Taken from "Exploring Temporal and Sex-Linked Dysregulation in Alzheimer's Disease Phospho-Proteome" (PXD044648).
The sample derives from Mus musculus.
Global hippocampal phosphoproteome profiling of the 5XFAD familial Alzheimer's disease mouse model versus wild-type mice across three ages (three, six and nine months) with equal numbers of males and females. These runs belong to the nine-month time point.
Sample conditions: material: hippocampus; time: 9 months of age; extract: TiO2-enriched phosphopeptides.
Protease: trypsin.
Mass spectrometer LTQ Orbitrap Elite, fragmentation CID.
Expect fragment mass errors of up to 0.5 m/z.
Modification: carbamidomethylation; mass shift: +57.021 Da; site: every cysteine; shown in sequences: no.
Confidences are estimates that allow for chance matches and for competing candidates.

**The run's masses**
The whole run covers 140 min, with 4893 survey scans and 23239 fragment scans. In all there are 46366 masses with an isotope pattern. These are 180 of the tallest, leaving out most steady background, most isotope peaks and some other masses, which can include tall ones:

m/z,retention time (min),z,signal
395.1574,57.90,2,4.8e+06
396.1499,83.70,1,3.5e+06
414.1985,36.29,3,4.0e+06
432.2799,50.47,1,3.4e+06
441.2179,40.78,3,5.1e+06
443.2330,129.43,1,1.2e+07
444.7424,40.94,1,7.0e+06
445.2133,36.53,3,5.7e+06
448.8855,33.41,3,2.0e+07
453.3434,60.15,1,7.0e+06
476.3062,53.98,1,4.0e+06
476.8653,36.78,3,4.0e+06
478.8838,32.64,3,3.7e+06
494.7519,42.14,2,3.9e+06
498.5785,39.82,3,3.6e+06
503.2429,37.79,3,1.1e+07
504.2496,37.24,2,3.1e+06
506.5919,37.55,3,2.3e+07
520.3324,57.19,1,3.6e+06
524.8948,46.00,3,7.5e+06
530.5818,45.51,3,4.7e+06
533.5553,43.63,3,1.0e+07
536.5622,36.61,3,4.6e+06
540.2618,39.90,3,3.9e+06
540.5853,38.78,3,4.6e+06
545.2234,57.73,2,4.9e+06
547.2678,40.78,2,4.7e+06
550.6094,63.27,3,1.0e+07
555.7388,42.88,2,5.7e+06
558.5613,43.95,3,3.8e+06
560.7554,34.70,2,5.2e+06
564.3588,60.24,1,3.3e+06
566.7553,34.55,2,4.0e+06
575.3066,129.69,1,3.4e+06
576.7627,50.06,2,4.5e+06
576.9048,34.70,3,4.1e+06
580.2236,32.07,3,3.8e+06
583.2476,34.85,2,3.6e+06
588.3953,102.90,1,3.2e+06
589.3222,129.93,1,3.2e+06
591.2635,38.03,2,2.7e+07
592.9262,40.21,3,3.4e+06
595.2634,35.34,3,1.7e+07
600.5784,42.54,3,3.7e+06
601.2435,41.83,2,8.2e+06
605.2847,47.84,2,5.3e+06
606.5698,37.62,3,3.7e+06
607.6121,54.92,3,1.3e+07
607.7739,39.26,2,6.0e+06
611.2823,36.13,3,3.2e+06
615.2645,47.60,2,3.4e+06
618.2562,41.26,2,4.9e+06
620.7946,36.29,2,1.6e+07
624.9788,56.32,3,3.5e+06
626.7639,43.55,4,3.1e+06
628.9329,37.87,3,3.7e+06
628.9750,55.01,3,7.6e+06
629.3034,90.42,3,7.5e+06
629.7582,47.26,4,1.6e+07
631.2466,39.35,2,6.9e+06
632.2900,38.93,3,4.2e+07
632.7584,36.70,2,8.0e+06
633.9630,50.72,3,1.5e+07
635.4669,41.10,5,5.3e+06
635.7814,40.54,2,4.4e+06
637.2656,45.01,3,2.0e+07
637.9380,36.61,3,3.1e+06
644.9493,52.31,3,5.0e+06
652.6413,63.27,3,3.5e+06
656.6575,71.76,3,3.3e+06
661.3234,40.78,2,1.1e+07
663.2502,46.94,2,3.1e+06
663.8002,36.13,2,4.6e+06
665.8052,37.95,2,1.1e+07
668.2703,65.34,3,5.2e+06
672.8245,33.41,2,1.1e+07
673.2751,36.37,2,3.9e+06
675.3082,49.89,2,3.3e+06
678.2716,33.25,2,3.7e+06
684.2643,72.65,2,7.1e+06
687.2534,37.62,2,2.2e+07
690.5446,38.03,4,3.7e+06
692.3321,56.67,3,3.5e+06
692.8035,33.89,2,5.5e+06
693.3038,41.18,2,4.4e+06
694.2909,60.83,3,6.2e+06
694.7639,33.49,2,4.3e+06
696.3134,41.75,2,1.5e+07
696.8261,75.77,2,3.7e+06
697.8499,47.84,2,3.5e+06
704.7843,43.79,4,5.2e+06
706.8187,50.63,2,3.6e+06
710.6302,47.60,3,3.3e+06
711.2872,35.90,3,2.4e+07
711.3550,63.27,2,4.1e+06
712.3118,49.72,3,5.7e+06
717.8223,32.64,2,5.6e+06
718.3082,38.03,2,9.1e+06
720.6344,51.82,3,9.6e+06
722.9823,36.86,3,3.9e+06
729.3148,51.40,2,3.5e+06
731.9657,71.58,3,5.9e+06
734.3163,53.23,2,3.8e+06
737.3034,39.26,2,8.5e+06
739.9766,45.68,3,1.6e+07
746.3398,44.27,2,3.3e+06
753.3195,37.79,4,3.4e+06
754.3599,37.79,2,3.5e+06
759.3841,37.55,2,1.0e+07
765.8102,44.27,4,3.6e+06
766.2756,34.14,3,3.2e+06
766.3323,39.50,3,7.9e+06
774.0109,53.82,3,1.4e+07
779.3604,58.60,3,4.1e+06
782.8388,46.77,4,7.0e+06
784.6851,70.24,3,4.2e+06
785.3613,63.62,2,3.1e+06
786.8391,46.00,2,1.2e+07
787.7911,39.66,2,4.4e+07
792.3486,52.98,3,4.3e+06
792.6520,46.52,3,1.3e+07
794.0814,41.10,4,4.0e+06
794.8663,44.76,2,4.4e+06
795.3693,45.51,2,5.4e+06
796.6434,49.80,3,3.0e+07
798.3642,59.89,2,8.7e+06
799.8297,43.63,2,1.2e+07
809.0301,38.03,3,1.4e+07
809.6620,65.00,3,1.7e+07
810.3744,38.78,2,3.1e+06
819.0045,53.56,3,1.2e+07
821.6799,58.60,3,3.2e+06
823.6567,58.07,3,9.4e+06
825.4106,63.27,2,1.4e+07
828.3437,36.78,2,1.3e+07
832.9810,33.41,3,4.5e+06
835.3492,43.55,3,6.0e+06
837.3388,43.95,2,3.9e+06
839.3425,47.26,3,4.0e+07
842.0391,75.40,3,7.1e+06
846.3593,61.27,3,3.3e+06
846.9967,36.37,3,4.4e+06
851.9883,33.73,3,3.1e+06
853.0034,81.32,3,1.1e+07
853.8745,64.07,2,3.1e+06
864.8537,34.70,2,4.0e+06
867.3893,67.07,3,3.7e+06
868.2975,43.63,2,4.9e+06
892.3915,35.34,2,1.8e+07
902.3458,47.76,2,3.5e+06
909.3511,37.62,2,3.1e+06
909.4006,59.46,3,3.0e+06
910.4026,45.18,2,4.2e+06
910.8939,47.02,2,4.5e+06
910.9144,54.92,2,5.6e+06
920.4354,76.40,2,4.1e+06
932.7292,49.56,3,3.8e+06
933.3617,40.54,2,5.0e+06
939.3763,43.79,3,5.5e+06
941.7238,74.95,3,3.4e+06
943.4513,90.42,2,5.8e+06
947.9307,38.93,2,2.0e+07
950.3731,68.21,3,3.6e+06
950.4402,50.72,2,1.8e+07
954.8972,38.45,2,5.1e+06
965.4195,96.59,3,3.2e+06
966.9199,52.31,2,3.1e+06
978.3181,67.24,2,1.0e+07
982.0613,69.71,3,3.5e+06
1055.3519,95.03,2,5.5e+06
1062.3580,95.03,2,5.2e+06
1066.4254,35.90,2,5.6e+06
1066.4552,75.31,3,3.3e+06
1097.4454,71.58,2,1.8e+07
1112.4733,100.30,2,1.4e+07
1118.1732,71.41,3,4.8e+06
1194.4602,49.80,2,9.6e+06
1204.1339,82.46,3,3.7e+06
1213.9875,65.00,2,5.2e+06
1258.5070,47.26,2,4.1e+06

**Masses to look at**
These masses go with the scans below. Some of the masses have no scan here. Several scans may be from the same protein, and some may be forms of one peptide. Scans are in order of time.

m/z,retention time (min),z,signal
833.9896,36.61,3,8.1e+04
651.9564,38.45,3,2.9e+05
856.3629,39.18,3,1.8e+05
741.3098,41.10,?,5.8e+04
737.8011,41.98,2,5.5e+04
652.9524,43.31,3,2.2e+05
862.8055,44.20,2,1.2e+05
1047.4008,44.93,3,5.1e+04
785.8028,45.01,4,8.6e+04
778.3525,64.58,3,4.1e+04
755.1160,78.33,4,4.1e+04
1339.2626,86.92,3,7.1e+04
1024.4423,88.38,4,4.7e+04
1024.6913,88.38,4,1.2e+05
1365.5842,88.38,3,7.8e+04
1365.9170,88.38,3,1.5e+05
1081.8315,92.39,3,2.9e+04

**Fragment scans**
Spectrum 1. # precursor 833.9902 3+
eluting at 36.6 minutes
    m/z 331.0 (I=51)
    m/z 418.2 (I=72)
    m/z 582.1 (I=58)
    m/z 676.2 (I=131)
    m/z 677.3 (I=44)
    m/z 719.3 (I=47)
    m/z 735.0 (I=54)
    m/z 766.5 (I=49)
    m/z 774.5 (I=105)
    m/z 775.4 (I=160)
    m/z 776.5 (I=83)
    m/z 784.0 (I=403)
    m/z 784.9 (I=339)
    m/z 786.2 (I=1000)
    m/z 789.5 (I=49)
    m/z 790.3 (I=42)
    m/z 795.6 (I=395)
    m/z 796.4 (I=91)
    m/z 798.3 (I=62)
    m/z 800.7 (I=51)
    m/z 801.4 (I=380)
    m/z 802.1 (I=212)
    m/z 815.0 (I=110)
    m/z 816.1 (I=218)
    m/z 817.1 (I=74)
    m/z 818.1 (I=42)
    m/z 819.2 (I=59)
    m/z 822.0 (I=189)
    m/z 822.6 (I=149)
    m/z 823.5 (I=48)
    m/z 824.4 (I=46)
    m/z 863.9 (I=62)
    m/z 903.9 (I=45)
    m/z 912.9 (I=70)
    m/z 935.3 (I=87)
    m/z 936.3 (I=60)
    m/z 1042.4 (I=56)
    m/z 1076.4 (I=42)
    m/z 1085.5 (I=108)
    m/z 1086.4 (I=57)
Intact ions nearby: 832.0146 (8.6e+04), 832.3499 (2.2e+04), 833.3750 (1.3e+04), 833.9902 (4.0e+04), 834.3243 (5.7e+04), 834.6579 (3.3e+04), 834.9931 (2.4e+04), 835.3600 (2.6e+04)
Peptide call: HT[+79.9663]PNTSDNEGSDTEVCGSNSPSK, tentative, 40% / HTPNTS[+79.9663]DNEGSDTEVCGSNSPSK, speculative, 25% / HTPNT[+79.9663]SDNEGSDTEVCGSNSPSK, speculative, 10% / HTPNTSDNEGS[+79.9663]DTEVCGSNSPSK, speculative, 10%
Source protein: PDZ domain-containing protein 8 (Pdzd8, B9EJ80)
Fragment annotation for the leading candidate: 331.0 y3; 418.2 y4; 676.2 y7; 677.3 y7 M+1; 784.0 b15-H3PO4++; 801.4 p-H3PO4+++; 815.0 b7-H2O; 816.1 b7-NH3; 817.1 b7-NH3 M+1; 819.2 y8-NH3; 863.9 b16-H3PO4++; 912.9 b16++; 935.3 y9 or y18++; 1085.5 b20++

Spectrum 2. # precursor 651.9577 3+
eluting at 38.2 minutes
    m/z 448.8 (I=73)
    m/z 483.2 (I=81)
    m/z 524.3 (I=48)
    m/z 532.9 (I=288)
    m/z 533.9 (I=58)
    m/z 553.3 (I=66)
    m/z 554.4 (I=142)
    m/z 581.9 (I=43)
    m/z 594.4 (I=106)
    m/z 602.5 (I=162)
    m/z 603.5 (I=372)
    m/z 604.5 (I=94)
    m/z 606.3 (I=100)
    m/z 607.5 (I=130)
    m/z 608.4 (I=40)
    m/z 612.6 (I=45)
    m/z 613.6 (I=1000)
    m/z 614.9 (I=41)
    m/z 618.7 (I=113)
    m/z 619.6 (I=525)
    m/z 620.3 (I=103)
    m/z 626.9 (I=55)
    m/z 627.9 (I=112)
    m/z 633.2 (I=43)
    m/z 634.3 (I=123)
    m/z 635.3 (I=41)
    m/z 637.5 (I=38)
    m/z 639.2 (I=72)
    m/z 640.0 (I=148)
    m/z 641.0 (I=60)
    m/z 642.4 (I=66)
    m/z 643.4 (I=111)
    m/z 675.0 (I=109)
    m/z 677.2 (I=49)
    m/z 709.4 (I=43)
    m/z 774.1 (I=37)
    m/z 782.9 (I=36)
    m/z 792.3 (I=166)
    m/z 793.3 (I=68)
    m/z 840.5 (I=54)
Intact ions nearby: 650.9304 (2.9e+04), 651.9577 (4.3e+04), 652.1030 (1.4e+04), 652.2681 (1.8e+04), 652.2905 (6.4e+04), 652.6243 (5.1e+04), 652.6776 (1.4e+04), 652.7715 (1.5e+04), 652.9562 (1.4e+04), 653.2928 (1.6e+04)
Peptide call: RPEAVQNTS[+79.9663]VDASEDQK, fair, 80% / RPEAVQNT[+79.9663]SVDASEDQK, speculative, 20%
Source protein: cGMP-dependent 3',5'-cyclic phosphodiesterase (Pde2a, Q922S4)
Fragment annotation for the leading candidate: 448.8 b8++; 483.2 b9-H3PO4++; 553.3 b5; 581.9 b10++; 606.3 y5; 619.6 p-H3PO4+++; 637.5 y11++; 639.2 b11++; 675.0 b12++; 677.2 y6; 782.9 b14++; 792.3 y7; 793.3 y7 M+1; 840.5 b15++

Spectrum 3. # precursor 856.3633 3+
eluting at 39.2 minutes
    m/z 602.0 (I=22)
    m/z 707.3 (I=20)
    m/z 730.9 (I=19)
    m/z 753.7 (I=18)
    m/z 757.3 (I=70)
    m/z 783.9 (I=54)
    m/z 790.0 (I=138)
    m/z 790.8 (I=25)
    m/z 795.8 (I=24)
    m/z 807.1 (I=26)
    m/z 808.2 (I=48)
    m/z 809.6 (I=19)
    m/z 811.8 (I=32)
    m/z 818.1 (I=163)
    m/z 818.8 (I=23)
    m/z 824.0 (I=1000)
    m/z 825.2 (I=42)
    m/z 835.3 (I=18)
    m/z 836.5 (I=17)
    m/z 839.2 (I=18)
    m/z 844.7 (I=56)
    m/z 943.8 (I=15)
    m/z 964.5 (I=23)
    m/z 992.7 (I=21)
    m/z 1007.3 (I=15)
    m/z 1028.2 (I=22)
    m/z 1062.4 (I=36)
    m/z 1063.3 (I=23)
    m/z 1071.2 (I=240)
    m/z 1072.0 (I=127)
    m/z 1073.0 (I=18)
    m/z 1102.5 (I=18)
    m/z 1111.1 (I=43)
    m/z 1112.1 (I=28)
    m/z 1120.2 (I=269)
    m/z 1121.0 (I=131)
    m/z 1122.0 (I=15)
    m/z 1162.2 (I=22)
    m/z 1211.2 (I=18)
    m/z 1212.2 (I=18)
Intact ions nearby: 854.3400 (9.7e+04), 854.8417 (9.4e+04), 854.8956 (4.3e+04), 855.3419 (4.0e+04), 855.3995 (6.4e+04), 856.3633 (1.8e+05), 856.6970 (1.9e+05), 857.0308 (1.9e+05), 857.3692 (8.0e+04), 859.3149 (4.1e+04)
Peptide call: AEKPSALNS[+79.9663]EEETHEQSTEQDK, fair, 75% / AEKPS[+79.9663]ALNSEEETHEQSTEQDK, speculative, 20%
Source protein: SPARC-like protein 1 (Sparcl1, P70663)
Fragment annotation for the leading candidate: 602.0 y10++; 707.3 y6; 790.0 y20+++; 818.1 b15-H3PO4++; 824.0 p-H3PO4+++; 964.5 y8; 992.7 y16++; 1028.2 y17++; 1071.2 y19-H3PO4++ or y18++; 1120.2 y19++; 1162.2 b21-H3PO4++

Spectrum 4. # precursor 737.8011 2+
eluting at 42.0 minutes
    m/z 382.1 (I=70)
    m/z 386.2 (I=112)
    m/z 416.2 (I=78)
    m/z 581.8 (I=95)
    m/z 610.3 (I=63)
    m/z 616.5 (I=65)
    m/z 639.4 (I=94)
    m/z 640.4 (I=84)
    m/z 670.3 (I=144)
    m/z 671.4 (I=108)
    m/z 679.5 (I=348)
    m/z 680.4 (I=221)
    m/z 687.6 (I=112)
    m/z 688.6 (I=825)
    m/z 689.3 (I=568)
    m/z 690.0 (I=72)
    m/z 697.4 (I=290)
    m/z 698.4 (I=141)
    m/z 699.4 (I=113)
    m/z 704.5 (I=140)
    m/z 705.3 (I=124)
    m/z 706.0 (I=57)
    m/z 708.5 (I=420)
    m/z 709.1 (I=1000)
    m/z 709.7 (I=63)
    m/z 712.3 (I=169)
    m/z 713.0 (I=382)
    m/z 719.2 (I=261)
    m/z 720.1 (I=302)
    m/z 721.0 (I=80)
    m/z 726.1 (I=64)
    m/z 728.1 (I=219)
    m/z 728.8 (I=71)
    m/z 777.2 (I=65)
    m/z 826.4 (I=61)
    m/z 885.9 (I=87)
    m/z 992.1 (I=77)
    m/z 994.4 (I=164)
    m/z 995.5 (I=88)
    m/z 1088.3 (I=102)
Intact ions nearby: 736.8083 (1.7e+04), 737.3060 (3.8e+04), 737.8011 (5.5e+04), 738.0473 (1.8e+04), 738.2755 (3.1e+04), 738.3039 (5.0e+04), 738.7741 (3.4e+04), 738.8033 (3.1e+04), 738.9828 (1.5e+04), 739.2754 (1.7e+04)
Peptide call: TNSMSSSGLGS[+79.9663]PNR, speculative, 35%
Source protein: CCR4-NOT transcription complex subunit 2 (Cnot2, Q8C5L3), if the peptide is right
Fragment annotation: 386.2 y3; 416.2 b4-H2O; 610.3 y5; 687.6 y13++; 688.6 p-H3PO4++; 728.8 p-H2O++; 1088.3 b12-H3PO4

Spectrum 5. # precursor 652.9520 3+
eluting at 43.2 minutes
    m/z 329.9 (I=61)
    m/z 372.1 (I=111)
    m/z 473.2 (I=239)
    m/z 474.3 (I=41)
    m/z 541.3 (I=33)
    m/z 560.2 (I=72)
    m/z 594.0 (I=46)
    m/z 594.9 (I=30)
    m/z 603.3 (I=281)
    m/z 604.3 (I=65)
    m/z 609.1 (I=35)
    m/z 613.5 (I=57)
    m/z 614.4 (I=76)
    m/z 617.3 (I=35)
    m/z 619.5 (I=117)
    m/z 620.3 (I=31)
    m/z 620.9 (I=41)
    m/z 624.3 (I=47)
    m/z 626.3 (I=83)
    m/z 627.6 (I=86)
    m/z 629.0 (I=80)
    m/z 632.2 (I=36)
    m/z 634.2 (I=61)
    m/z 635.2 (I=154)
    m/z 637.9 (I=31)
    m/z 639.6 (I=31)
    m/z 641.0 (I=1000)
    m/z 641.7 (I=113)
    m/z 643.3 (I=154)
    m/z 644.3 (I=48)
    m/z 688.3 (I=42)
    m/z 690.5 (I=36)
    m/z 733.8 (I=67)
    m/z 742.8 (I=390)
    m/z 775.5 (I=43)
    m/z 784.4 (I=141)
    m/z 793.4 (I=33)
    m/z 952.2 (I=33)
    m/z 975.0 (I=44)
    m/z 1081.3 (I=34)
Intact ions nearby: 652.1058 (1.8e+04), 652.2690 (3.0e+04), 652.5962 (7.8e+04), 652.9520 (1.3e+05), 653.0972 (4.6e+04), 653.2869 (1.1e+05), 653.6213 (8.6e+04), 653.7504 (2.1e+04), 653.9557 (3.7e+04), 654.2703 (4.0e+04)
Peptide call: AES[+79.9663]PETSAVESTQSTPQK, fair, 80% / AESPETS[+79.9663]AVESTQSTPQK, speculative, 5%
Source protein: Sister chromatid cohesion protein PDS5 homolog B (Pds5b, Q4VA53)
Fragment annotation for the leading candidate: 372.1 y3; 473.2 y4; 474.3 y4 M+1; 541.3 b10++; 560.2 y5; 594.0 b5; 626.3 b12-H2O++; 635.2 b12++; 688.3 y6; 733.8 b14-H2O++; 742.8 b14++; 784.4 b15-H2O++; 952.2 b9; 1081.3 b10

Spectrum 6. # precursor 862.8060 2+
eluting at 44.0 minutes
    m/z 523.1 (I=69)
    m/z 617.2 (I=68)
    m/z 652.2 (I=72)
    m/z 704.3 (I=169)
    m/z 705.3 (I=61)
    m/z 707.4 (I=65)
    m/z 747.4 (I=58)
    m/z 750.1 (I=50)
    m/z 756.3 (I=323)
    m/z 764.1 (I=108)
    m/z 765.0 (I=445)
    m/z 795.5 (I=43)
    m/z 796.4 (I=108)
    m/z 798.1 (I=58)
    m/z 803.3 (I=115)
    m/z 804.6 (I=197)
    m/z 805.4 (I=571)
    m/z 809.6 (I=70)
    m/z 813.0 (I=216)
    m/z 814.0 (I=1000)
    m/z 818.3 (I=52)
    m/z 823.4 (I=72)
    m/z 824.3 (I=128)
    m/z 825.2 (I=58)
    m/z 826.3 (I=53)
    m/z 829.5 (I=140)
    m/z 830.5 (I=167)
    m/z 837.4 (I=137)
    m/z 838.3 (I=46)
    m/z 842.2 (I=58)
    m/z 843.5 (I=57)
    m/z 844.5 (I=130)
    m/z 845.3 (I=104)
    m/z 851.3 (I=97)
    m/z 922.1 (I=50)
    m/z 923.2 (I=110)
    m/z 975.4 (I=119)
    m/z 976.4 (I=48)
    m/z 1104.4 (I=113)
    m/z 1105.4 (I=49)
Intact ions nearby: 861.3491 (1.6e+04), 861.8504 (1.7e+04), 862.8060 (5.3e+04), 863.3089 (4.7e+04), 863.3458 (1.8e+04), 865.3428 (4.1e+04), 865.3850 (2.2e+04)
Peptide call: S[+79.9663]ASS[+79.9663]GAEGDVSSEREP, speculative, 35% / S[+79.9663]AS[+79.9663]SGAEGDVSSEREP, speculative, 30% / SAS[+79.9663]S[+79.9663]GAEGDVSSEREP, speculative, 25%
Source protein: D-aminoacyl-tRNA deacylase 1 (Dtd1, Q9DD18)
Fragment annotation for the leading candidate: 523.1 b6-H3PO4; 617.2 y5; 652.2 b7-H3PO4; 704.3 y6; 705.3 y6 M+1; 750.1 b7; 756.3 b15-H3PO4++; 803.3 y7; 805.4 b15++; 814.0 p-H3PO4++; 824.3 b9-H3PO4; 825.2 b9-H3PO4 M+1; 922.1 b9; 923.2 b10-H3PO4; 975.4 y9; 976.4 y9 M+1; 1104.4 y10; 1105.4 y10 M+1

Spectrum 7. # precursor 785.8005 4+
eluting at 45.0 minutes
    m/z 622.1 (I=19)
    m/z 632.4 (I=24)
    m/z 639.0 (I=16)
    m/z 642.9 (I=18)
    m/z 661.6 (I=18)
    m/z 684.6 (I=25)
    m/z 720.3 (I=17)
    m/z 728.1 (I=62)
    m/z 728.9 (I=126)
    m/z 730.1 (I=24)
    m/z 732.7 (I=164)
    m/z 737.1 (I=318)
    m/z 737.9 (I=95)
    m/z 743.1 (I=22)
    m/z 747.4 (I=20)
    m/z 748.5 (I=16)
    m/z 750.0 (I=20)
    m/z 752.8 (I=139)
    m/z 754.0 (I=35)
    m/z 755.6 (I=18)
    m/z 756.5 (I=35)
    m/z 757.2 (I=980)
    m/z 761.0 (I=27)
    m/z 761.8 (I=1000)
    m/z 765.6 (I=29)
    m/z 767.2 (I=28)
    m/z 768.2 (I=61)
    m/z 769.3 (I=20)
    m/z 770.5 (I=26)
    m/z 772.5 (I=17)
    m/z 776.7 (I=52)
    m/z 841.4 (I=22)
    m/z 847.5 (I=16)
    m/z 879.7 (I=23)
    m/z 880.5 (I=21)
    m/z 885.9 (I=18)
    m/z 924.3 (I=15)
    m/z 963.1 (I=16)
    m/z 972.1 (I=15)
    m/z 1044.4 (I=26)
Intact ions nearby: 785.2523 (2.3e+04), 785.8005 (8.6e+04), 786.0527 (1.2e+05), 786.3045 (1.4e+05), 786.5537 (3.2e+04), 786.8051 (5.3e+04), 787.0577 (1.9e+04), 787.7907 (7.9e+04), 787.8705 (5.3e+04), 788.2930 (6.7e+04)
Peptide call: EEEDKEDEEKPKIEDVGS[+79.9663]DEEDDS[+79.9663]GK, good, 90%
Source protein: Heat shock protein HSP 90-beta (Hsp90ab1, P11499)
Fragment annotation: 728.9 b19-H3PO4+++; 761.8 p-H3PO4++++

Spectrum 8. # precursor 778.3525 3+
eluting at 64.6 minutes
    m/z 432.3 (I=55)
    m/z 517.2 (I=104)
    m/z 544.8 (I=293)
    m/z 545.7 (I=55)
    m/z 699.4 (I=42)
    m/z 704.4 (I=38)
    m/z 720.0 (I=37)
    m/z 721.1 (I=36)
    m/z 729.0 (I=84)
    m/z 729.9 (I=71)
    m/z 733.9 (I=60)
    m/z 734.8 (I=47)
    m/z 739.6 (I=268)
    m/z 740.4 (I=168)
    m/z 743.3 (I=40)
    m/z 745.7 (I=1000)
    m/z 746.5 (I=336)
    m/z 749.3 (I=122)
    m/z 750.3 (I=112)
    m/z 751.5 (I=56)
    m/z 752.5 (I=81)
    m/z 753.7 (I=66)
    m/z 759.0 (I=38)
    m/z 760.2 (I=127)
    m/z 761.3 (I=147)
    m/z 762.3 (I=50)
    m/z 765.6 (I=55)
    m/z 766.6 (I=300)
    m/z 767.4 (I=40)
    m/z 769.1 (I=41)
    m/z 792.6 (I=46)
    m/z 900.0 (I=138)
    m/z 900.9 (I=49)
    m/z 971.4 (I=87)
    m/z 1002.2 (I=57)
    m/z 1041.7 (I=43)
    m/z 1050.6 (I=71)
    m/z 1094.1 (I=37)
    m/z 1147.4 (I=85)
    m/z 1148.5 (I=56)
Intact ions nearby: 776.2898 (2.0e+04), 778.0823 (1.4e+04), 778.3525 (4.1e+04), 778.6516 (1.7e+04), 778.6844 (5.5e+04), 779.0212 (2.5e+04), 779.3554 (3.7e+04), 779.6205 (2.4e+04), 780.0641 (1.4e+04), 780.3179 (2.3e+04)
Peptide call: RDYGEELRS[+79.9663]PMTSLTPGESK, tentative, 45% / RDYGEELRSPMTSLT[+79.9663]PGESK, speculative, 25% / RDYGEELRSPMTS[+79.9663]LTPGESK, speculative, 10%
Source protein: Synaptotagmin-11 (Syt11, Q9R0N3)
Fragment annotation for the leading candidate: 432.3 b7++; 517.2 y5; 544.8 b9-H3PO4++; 743.3 y14-H3PO4++; 745.7 p-H3PO4+++; 749.3 b12-H2O++; 900.0 b15-H2O++; 1094.1 b19++; 1147.4 y11; 1148.5 y11 M+1

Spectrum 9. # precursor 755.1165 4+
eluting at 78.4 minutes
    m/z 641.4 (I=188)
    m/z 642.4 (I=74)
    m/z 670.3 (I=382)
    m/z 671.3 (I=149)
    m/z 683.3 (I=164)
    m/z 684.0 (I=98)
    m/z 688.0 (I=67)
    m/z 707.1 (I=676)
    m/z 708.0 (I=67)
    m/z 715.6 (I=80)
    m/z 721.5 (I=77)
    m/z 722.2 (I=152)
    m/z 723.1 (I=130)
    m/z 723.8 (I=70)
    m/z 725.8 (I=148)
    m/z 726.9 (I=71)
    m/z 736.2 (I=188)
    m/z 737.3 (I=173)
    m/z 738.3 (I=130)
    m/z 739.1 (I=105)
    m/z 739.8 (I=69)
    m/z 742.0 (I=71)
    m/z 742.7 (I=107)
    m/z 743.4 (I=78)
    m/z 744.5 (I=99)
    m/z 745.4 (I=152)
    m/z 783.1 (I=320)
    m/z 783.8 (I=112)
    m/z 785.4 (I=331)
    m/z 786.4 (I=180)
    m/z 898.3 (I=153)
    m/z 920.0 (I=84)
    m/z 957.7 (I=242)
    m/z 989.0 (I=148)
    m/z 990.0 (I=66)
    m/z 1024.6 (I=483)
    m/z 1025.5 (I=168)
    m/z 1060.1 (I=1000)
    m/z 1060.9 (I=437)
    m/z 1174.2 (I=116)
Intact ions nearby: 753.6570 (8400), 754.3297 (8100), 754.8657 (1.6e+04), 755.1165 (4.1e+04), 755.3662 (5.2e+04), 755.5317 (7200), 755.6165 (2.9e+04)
Peptide call: IKEEVLS[+79.9663]ESETEAHQDAAALDPDVVIK isolated at M+1, tentative, 40% / IKEEVLSES[+79.9663]ETEAHQDAAALDPDVVIK isolated at M+1, speculative, 35% / IKEEVLSESET[+79.9663]EAHQDAAALDPDVVIK isolated at M+1, speculative, 15%
Source protein: Anaphase-promoting complex subunit 4 (Anapc4, Q91W96)
Fragment annotation for the leading candidate: 641.4 y18+++; 670.3 y6; 671.3 y6 M+1; 707.1 b19+++; 783.1 b14-H3PO4++ or b21+++; 785.4 y7; 786.4 y7 M+1; 898.3 y8; 920.0 b25+++ or y25-H2O+++; 957.7 b26+++; 989.0 b17++; 1024.6 b18++; 1060.1 b19++; 1174.2 b21++

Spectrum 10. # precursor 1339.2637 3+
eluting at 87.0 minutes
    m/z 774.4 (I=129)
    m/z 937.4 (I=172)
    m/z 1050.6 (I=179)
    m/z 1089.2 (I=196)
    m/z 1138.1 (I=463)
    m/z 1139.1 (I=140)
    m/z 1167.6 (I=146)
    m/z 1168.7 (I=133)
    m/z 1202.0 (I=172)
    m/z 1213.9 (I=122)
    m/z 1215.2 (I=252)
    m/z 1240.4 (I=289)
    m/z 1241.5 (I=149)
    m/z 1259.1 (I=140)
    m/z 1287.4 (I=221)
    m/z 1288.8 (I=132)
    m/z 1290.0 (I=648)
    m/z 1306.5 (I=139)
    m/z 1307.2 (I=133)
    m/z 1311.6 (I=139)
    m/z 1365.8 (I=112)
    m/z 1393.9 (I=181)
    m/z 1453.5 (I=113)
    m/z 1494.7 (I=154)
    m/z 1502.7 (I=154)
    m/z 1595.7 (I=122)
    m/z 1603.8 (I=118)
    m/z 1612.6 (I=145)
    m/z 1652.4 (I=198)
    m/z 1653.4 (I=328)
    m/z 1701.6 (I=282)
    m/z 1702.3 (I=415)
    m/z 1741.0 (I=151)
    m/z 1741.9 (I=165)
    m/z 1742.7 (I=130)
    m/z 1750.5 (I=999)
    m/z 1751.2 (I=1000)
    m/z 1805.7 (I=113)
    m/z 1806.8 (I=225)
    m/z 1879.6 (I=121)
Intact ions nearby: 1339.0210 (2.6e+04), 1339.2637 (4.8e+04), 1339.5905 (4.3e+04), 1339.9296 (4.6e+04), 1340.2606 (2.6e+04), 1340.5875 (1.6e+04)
Peptide call: DSALEPVN[+0.9840]GEVMDAALKPSLTTEDEDS[+79.9663]TSEGLEEDLK, speculative, 35% / DSALEPVNGEVMDAALKPSLTTEDEDSTS[+79.9663]EGLEEDLK isolated at M+1, speculative, 20% / DSALEPVNGEVMDAALKPSLTTEDEDS[+79.9663]TSEGLEEDLK isolated at M+1, speculative, 15% / DSALEPVNGEVMDAALKPSLTTEDEDST[+79.9663]SEGLEEDLK isolated at M+1, speculative, 10%
Source protein: Soluble lamin-associated protein of 75 kDa (Fam169a, Q5XG69), if the peptide is right
Fragment annotation for the leading candidate: 1089.2 y20-H3PO4++ or y19++; 1138.1 y20++; 1167.6 y32+++; 1202.0 y21++; 1287.4 y11; 1603.8 y30-H3PO4++; 1702.3 y31++; 1751.2 y32++

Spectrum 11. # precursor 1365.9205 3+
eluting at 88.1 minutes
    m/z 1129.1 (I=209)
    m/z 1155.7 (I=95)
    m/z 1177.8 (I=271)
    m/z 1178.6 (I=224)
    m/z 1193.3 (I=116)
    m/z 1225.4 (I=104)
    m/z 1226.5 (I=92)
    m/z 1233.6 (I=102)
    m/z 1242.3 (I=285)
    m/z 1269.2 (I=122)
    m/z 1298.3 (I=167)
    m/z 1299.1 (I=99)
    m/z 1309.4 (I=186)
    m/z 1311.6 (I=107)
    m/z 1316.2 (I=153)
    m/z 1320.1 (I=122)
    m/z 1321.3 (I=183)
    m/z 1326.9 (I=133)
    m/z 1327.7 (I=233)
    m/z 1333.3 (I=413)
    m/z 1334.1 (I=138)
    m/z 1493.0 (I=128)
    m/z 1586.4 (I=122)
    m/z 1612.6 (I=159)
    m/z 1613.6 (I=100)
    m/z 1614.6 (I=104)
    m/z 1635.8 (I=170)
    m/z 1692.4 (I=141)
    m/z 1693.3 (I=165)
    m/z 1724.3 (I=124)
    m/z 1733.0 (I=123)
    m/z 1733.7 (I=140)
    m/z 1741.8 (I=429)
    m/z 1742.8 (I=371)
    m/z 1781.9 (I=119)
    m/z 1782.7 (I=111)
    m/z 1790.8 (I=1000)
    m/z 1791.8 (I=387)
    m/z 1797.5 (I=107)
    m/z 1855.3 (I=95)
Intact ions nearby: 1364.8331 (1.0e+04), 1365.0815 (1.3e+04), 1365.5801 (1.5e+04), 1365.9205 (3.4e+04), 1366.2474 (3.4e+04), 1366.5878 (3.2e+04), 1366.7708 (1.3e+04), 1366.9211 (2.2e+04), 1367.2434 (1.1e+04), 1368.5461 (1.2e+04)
Peptide call: DSALEPVN[+0.9840]GEVMDAALKPSLTTEDEDS[+79.9663]T[+79.9663]SEGLEEDLK, tentative, 60% / DSALEPVNGEVMDAALKPS[+79.9663]LTTEDEDSTS[+79.9663]EGLEEDLK isolated at M+1, speculative, 5%
Source protein: Soluble lamin-associated protein of 75 kDa (Fam169a, Q5XG69), if the peptide is right
Fragment annotation for the leading candidate: 1177.8 y20++; 1193.3 y21-H3PO4++; 1327.7 y36+++; 1333.3 p-H3PO4+++; 1493.0 y26++; 1586.4 y29-H3PO4++; 1741.8 b17; 1742.8 b17 M+1; 1790.8 y32++; 1855.3 y33++

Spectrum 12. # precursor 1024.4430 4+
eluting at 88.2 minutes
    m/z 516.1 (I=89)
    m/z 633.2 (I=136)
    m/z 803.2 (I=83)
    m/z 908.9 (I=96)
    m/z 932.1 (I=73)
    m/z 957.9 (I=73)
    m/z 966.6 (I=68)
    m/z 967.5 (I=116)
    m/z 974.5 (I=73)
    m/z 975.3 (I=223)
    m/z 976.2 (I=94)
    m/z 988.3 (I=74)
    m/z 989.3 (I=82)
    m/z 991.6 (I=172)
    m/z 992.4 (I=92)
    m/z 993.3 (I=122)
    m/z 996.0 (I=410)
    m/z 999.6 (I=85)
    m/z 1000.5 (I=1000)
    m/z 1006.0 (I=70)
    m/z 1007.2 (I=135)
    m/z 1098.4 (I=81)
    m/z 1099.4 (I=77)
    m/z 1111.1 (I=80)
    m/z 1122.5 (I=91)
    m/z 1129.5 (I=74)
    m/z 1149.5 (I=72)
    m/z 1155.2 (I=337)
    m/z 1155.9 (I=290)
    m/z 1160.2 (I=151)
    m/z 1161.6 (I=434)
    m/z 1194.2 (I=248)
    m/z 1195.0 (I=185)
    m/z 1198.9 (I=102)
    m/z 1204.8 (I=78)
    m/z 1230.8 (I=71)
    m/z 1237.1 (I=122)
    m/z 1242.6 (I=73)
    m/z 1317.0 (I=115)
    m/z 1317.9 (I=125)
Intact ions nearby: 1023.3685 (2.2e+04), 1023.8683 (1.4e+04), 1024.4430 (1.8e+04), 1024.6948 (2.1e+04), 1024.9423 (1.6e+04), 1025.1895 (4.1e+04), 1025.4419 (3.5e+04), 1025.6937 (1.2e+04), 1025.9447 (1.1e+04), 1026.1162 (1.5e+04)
Peptide call: DSALEPVNGEVMDAALKPS[+79.9663]LTTEDEDSTS[+79.9663]EGLEEDLK, speculative, 15% / DSALEPVNGEVMDAALKPS[+79.9663]LTTEDEDS[+79.9663]TSEGLEEDLK, speculative, 10% / DSALEPVNGEVMDAALKPSLTTEDEDS[+79.9663]TS[+79.9663]EGLEEDLK, speculative, 5% / DSALEPVNGEVMDAALKPS[+79.9663]LTTEDEDST[+79.9663]SEGLEEDLK, speculative, 5%
Source protein: Soluble lamin-associated protein of 75 kDa (Fam169a, Q5XG69), if the peptide is right
Fragment annotation for the leading candidate: 516.1 b5; 633.2 y5; 803.2 y7; 989.3 y17++ or y26-H2O+++; 1161.6 y31+++; 1237.1 y33+++

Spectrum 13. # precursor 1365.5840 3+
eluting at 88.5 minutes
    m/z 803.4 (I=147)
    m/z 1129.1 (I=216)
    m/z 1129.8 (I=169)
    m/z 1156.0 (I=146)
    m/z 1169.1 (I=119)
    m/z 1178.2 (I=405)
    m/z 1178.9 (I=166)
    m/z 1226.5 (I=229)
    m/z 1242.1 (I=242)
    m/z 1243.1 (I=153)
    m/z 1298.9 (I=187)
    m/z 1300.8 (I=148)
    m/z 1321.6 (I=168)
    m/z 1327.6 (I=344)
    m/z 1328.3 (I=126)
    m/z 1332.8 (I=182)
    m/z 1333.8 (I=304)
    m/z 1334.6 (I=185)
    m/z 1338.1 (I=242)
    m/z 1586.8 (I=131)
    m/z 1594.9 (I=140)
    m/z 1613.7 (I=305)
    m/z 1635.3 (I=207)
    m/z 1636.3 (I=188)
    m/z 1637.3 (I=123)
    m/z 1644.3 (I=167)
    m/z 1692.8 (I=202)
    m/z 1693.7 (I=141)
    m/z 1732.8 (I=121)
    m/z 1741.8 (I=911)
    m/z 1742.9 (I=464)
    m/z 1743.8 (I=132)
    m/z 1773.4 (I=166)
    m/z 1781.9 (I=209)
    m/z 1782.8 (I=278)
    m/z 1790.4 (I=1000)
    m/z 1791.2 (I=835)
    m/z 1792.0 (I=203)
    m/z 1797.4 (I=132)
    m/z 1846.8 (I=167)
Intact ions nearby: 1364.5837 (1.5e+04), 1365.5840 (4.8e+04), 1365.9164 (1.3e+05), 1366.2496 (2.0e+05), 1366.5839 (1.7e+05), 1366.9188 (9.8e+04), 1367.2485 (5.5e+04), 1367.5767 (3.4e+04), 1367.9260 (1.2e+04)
Peptide call: DSALEPVNGEVMDAALKPS[+79.9663]LTTEDEDS[+79.9663]TSEGLEEDLK, speculative, 15% / DSALEPVNGEVMDAALKPSLTTEDEDS[+79.9663]TS[+79.9663]EGLEEDLK, speculative, 10% / DSALEPVNGEVMDAALKPS[+79.9663]LTTEDEDSTS[+79.9663]EGLEEDLK, speculative, 10% / DSALEPVNGEVMDAALKPSLT[+79.9663]TEDEDS[+79.9663]TSEGLEEDLK, speculative, 5%
Source protein: Soluble lamin-associated protein of 75 kDa (Fam169a, Q5XG69), if the peptide is right
Fragment annotation for the leading candidate: 803.4 y7; 1129.8 y19++; 1169.1 y20-H2O++; 1178.2 y20++; 1242.1 y21++; 1298.9 y22++; 1327.6 y36+++; 1333.8 y23++; 1338.1 b25-H2O++; 1635.3 y29++; 1732.8 y31-H2O++; 1741.8 y31++; 1790.4 y32++

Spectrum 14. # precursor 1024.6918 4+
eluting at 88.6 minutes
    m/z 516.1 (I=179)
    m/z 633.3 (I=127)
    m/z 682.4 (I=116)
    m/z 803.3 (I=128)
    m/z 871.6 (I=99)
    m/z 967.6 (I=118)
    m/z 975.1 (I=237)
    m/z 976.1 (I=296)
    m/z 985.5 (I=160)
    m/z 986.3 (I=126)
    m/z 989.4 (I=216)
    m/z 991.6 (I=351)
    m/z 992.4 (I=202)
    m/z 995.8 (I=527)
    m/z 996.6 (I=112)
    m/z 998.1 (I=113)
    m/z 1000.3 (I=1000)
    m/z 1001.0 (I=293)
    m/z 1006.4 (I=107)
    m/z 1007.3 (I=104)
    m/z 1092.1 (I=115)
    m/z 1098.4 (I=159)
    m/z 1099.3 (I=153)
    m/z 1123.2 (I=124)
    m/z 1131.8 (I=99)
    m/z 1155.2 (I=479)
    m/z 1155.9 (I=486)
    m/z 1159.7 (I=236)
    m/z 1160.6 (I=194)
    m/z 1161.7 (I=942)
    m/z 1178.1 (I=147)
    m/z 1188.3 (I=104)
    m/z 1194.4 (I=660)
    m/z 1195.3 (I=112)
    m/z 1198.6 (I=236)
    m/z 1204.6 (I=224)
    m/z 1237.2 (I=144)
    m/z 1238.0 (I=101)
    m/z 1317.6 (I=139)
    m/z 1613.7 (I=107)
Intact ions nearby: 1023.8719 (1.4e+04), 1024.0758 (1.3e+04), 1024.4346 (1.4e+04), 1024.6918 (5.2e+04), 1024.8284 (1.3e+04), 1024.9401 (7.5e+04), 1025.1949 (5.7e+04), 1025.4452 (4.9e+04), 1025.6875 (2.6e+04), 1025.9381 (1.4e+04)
Peptide call: DSALEPVNGEVMDAALKPS[+79.9663]LTTEDEDSTS[+79.9663]EGLEEDLK isolated at M+1, speculative, 15% / DSALEPVN[+0.9840]GEVMDAALKPSLTTEDEDS[+79.9663]TS[+79.9663]EGLEEDLK, speculative, 15% / DSALEPVNGEVMDAALKPS[+79.9663]LTTEDEDS[+79.9663]TSEGLEEDLK isolated at M+1, speculative, 10% / DSALEPVNGEVMDAALKPS[+79.9663]LTTEDEDST[+79.9663]SEGLEEDLK isolated at M+1, speculative, 5%
Source protein: Soluble lamin-associated protein of 75 kDa (Fam169a, Q5XG69), if the peptide is right
Fragment annotation for the leading candidate: 516.1 b5; 633.3 y5; 803.3 y7; 989.4 y17++ or y26-H2O+++; 995.8 y27-H3PO4+++ or y26+++; 1000.3 p-H3PO4++++; 1161.7 y31+++; 1178.1 y20++; 1237.2 y33+++

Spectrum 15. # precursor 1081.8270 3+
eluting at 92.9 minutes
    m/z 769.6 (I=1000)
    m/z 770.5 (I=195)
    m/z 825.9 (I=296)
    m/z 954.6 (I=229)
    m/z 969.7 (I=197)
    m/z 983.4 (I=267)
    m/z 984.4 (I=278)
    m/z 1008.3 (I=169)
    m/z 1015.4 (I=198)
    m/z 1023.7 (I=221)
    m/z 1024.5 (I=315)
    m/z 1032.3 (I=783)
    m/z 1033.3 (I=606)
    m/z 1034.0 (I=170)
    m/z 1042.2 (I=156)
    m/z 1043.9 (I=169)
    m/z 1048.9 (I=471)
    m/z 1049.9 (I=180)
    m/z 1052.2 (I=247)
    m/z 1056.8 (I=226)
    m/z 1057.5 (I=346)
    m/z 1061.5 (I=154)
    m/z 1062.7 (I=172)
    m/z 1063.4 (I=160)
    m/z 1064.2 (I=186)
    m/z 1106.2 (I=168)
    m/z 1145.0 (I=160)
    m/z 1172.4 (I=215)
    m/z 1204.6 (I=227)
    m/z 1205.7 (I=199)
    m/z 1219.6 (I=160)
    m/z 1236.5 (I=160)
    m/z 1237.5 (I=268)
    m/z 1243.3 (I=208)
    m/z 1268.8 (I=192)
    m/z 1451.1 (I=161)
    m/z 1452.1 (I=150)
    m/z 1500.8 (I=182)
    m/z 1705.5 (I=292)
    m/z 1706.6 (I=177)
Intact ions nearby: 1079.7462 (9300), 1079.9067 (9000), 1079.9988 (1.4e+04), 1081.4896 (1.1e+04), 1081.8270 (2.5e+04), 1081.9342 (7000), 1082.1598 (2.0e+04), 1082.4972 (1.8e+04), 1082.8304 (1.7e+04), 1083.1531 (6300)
Peptide call: none found

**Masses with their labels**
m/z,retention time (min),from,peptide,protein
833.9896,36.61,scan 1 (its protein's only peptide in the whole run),HT[+79.9663]PNTSDNEGSDTEVCGSNSPSK (site uncertain),Pdzd8 (rests on one peptide)
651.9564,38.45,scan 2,RPEAVQNTS[+79.9663]VDASEDQK (site uncertain),Pde2a
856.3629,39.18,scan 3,AEKPSALNS[+79.9663]EEETHEQSTEQDK (site uncertain),Sparcl1
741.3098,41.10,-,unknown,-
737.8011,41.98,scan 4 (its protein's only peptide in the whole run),TNSMSSSGLGS[+79.9663]PNR (only a guess),"Cnot2, if the peptide is right (rests on one peptide)"
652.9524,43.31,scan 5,AES[+79.9663]PETSAVESTQSTPQK (site uncertain),Pds5b
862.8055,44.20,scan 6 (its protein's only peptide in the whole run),S[+79.9663]ASS[+79.9663]GAEGDVSSEREP (site uncertain),Dtd1 (rests on one peptide)
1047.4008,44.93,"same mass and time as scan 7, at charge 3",EEEDKEDEEKPKIEDVGS[+79.9663]DEEDDS[+79.9663]GK,Hsp90ab1
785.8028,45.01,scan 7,EEEDKEDEEKPKIEDVGS[+79.9663]DEEDDS[+79.9663]GK,Hsp90ab1
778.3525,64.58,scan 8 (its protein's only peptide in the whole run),RDYGEELRS[+79.9663]PMTSLTPGESK (site uncertain),Syt11 (rests on one peptide)
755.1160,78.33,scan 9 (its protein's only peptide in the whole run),IKEEVLS[+79.9663]ESETEAHQDAAALDPDVVIK isolated at M+1 (site uncertain),Anapc4 (rests on one peptide)
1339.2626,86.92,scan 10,DSALEPVN[+0.9840]GEVMDAALKPSLTTEDEDS[+79.9663]TSEGLEEDLK (only a guess),"Fam169a, if the peptide is right"
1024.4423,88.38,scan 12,DSALEPVNGEVMDAALKPS[+79.9663]LTTEDEDSTS[+79.9663]EGLEEDLK (only a guess),"Fam169a, if the peptide is right"
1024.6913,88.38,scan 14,DSALEPVNGEVMDAALKPS[+79.9663]LTTEDEDSTS[+79.9663]EGLEEDLK isolated at M+1 (only a guess),"Fam169a, if the peptide is right"
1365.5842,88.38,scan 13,DSALEPVNGEVMDAALKPS[+79.9663]LTTEDEDS[+79.9663]TSEGLEEDLK (only a guess),"Fam169a, if the peptide is right"
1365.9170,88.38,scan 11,DSALEPVN[+0.9840]GEVMDAALKPSLTTEDEDS[+79.9663]T[+79.9663]SEGLEEDLK (uncertain),"Fam169a, if the peptide is right"
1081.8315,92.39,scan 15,unknown,-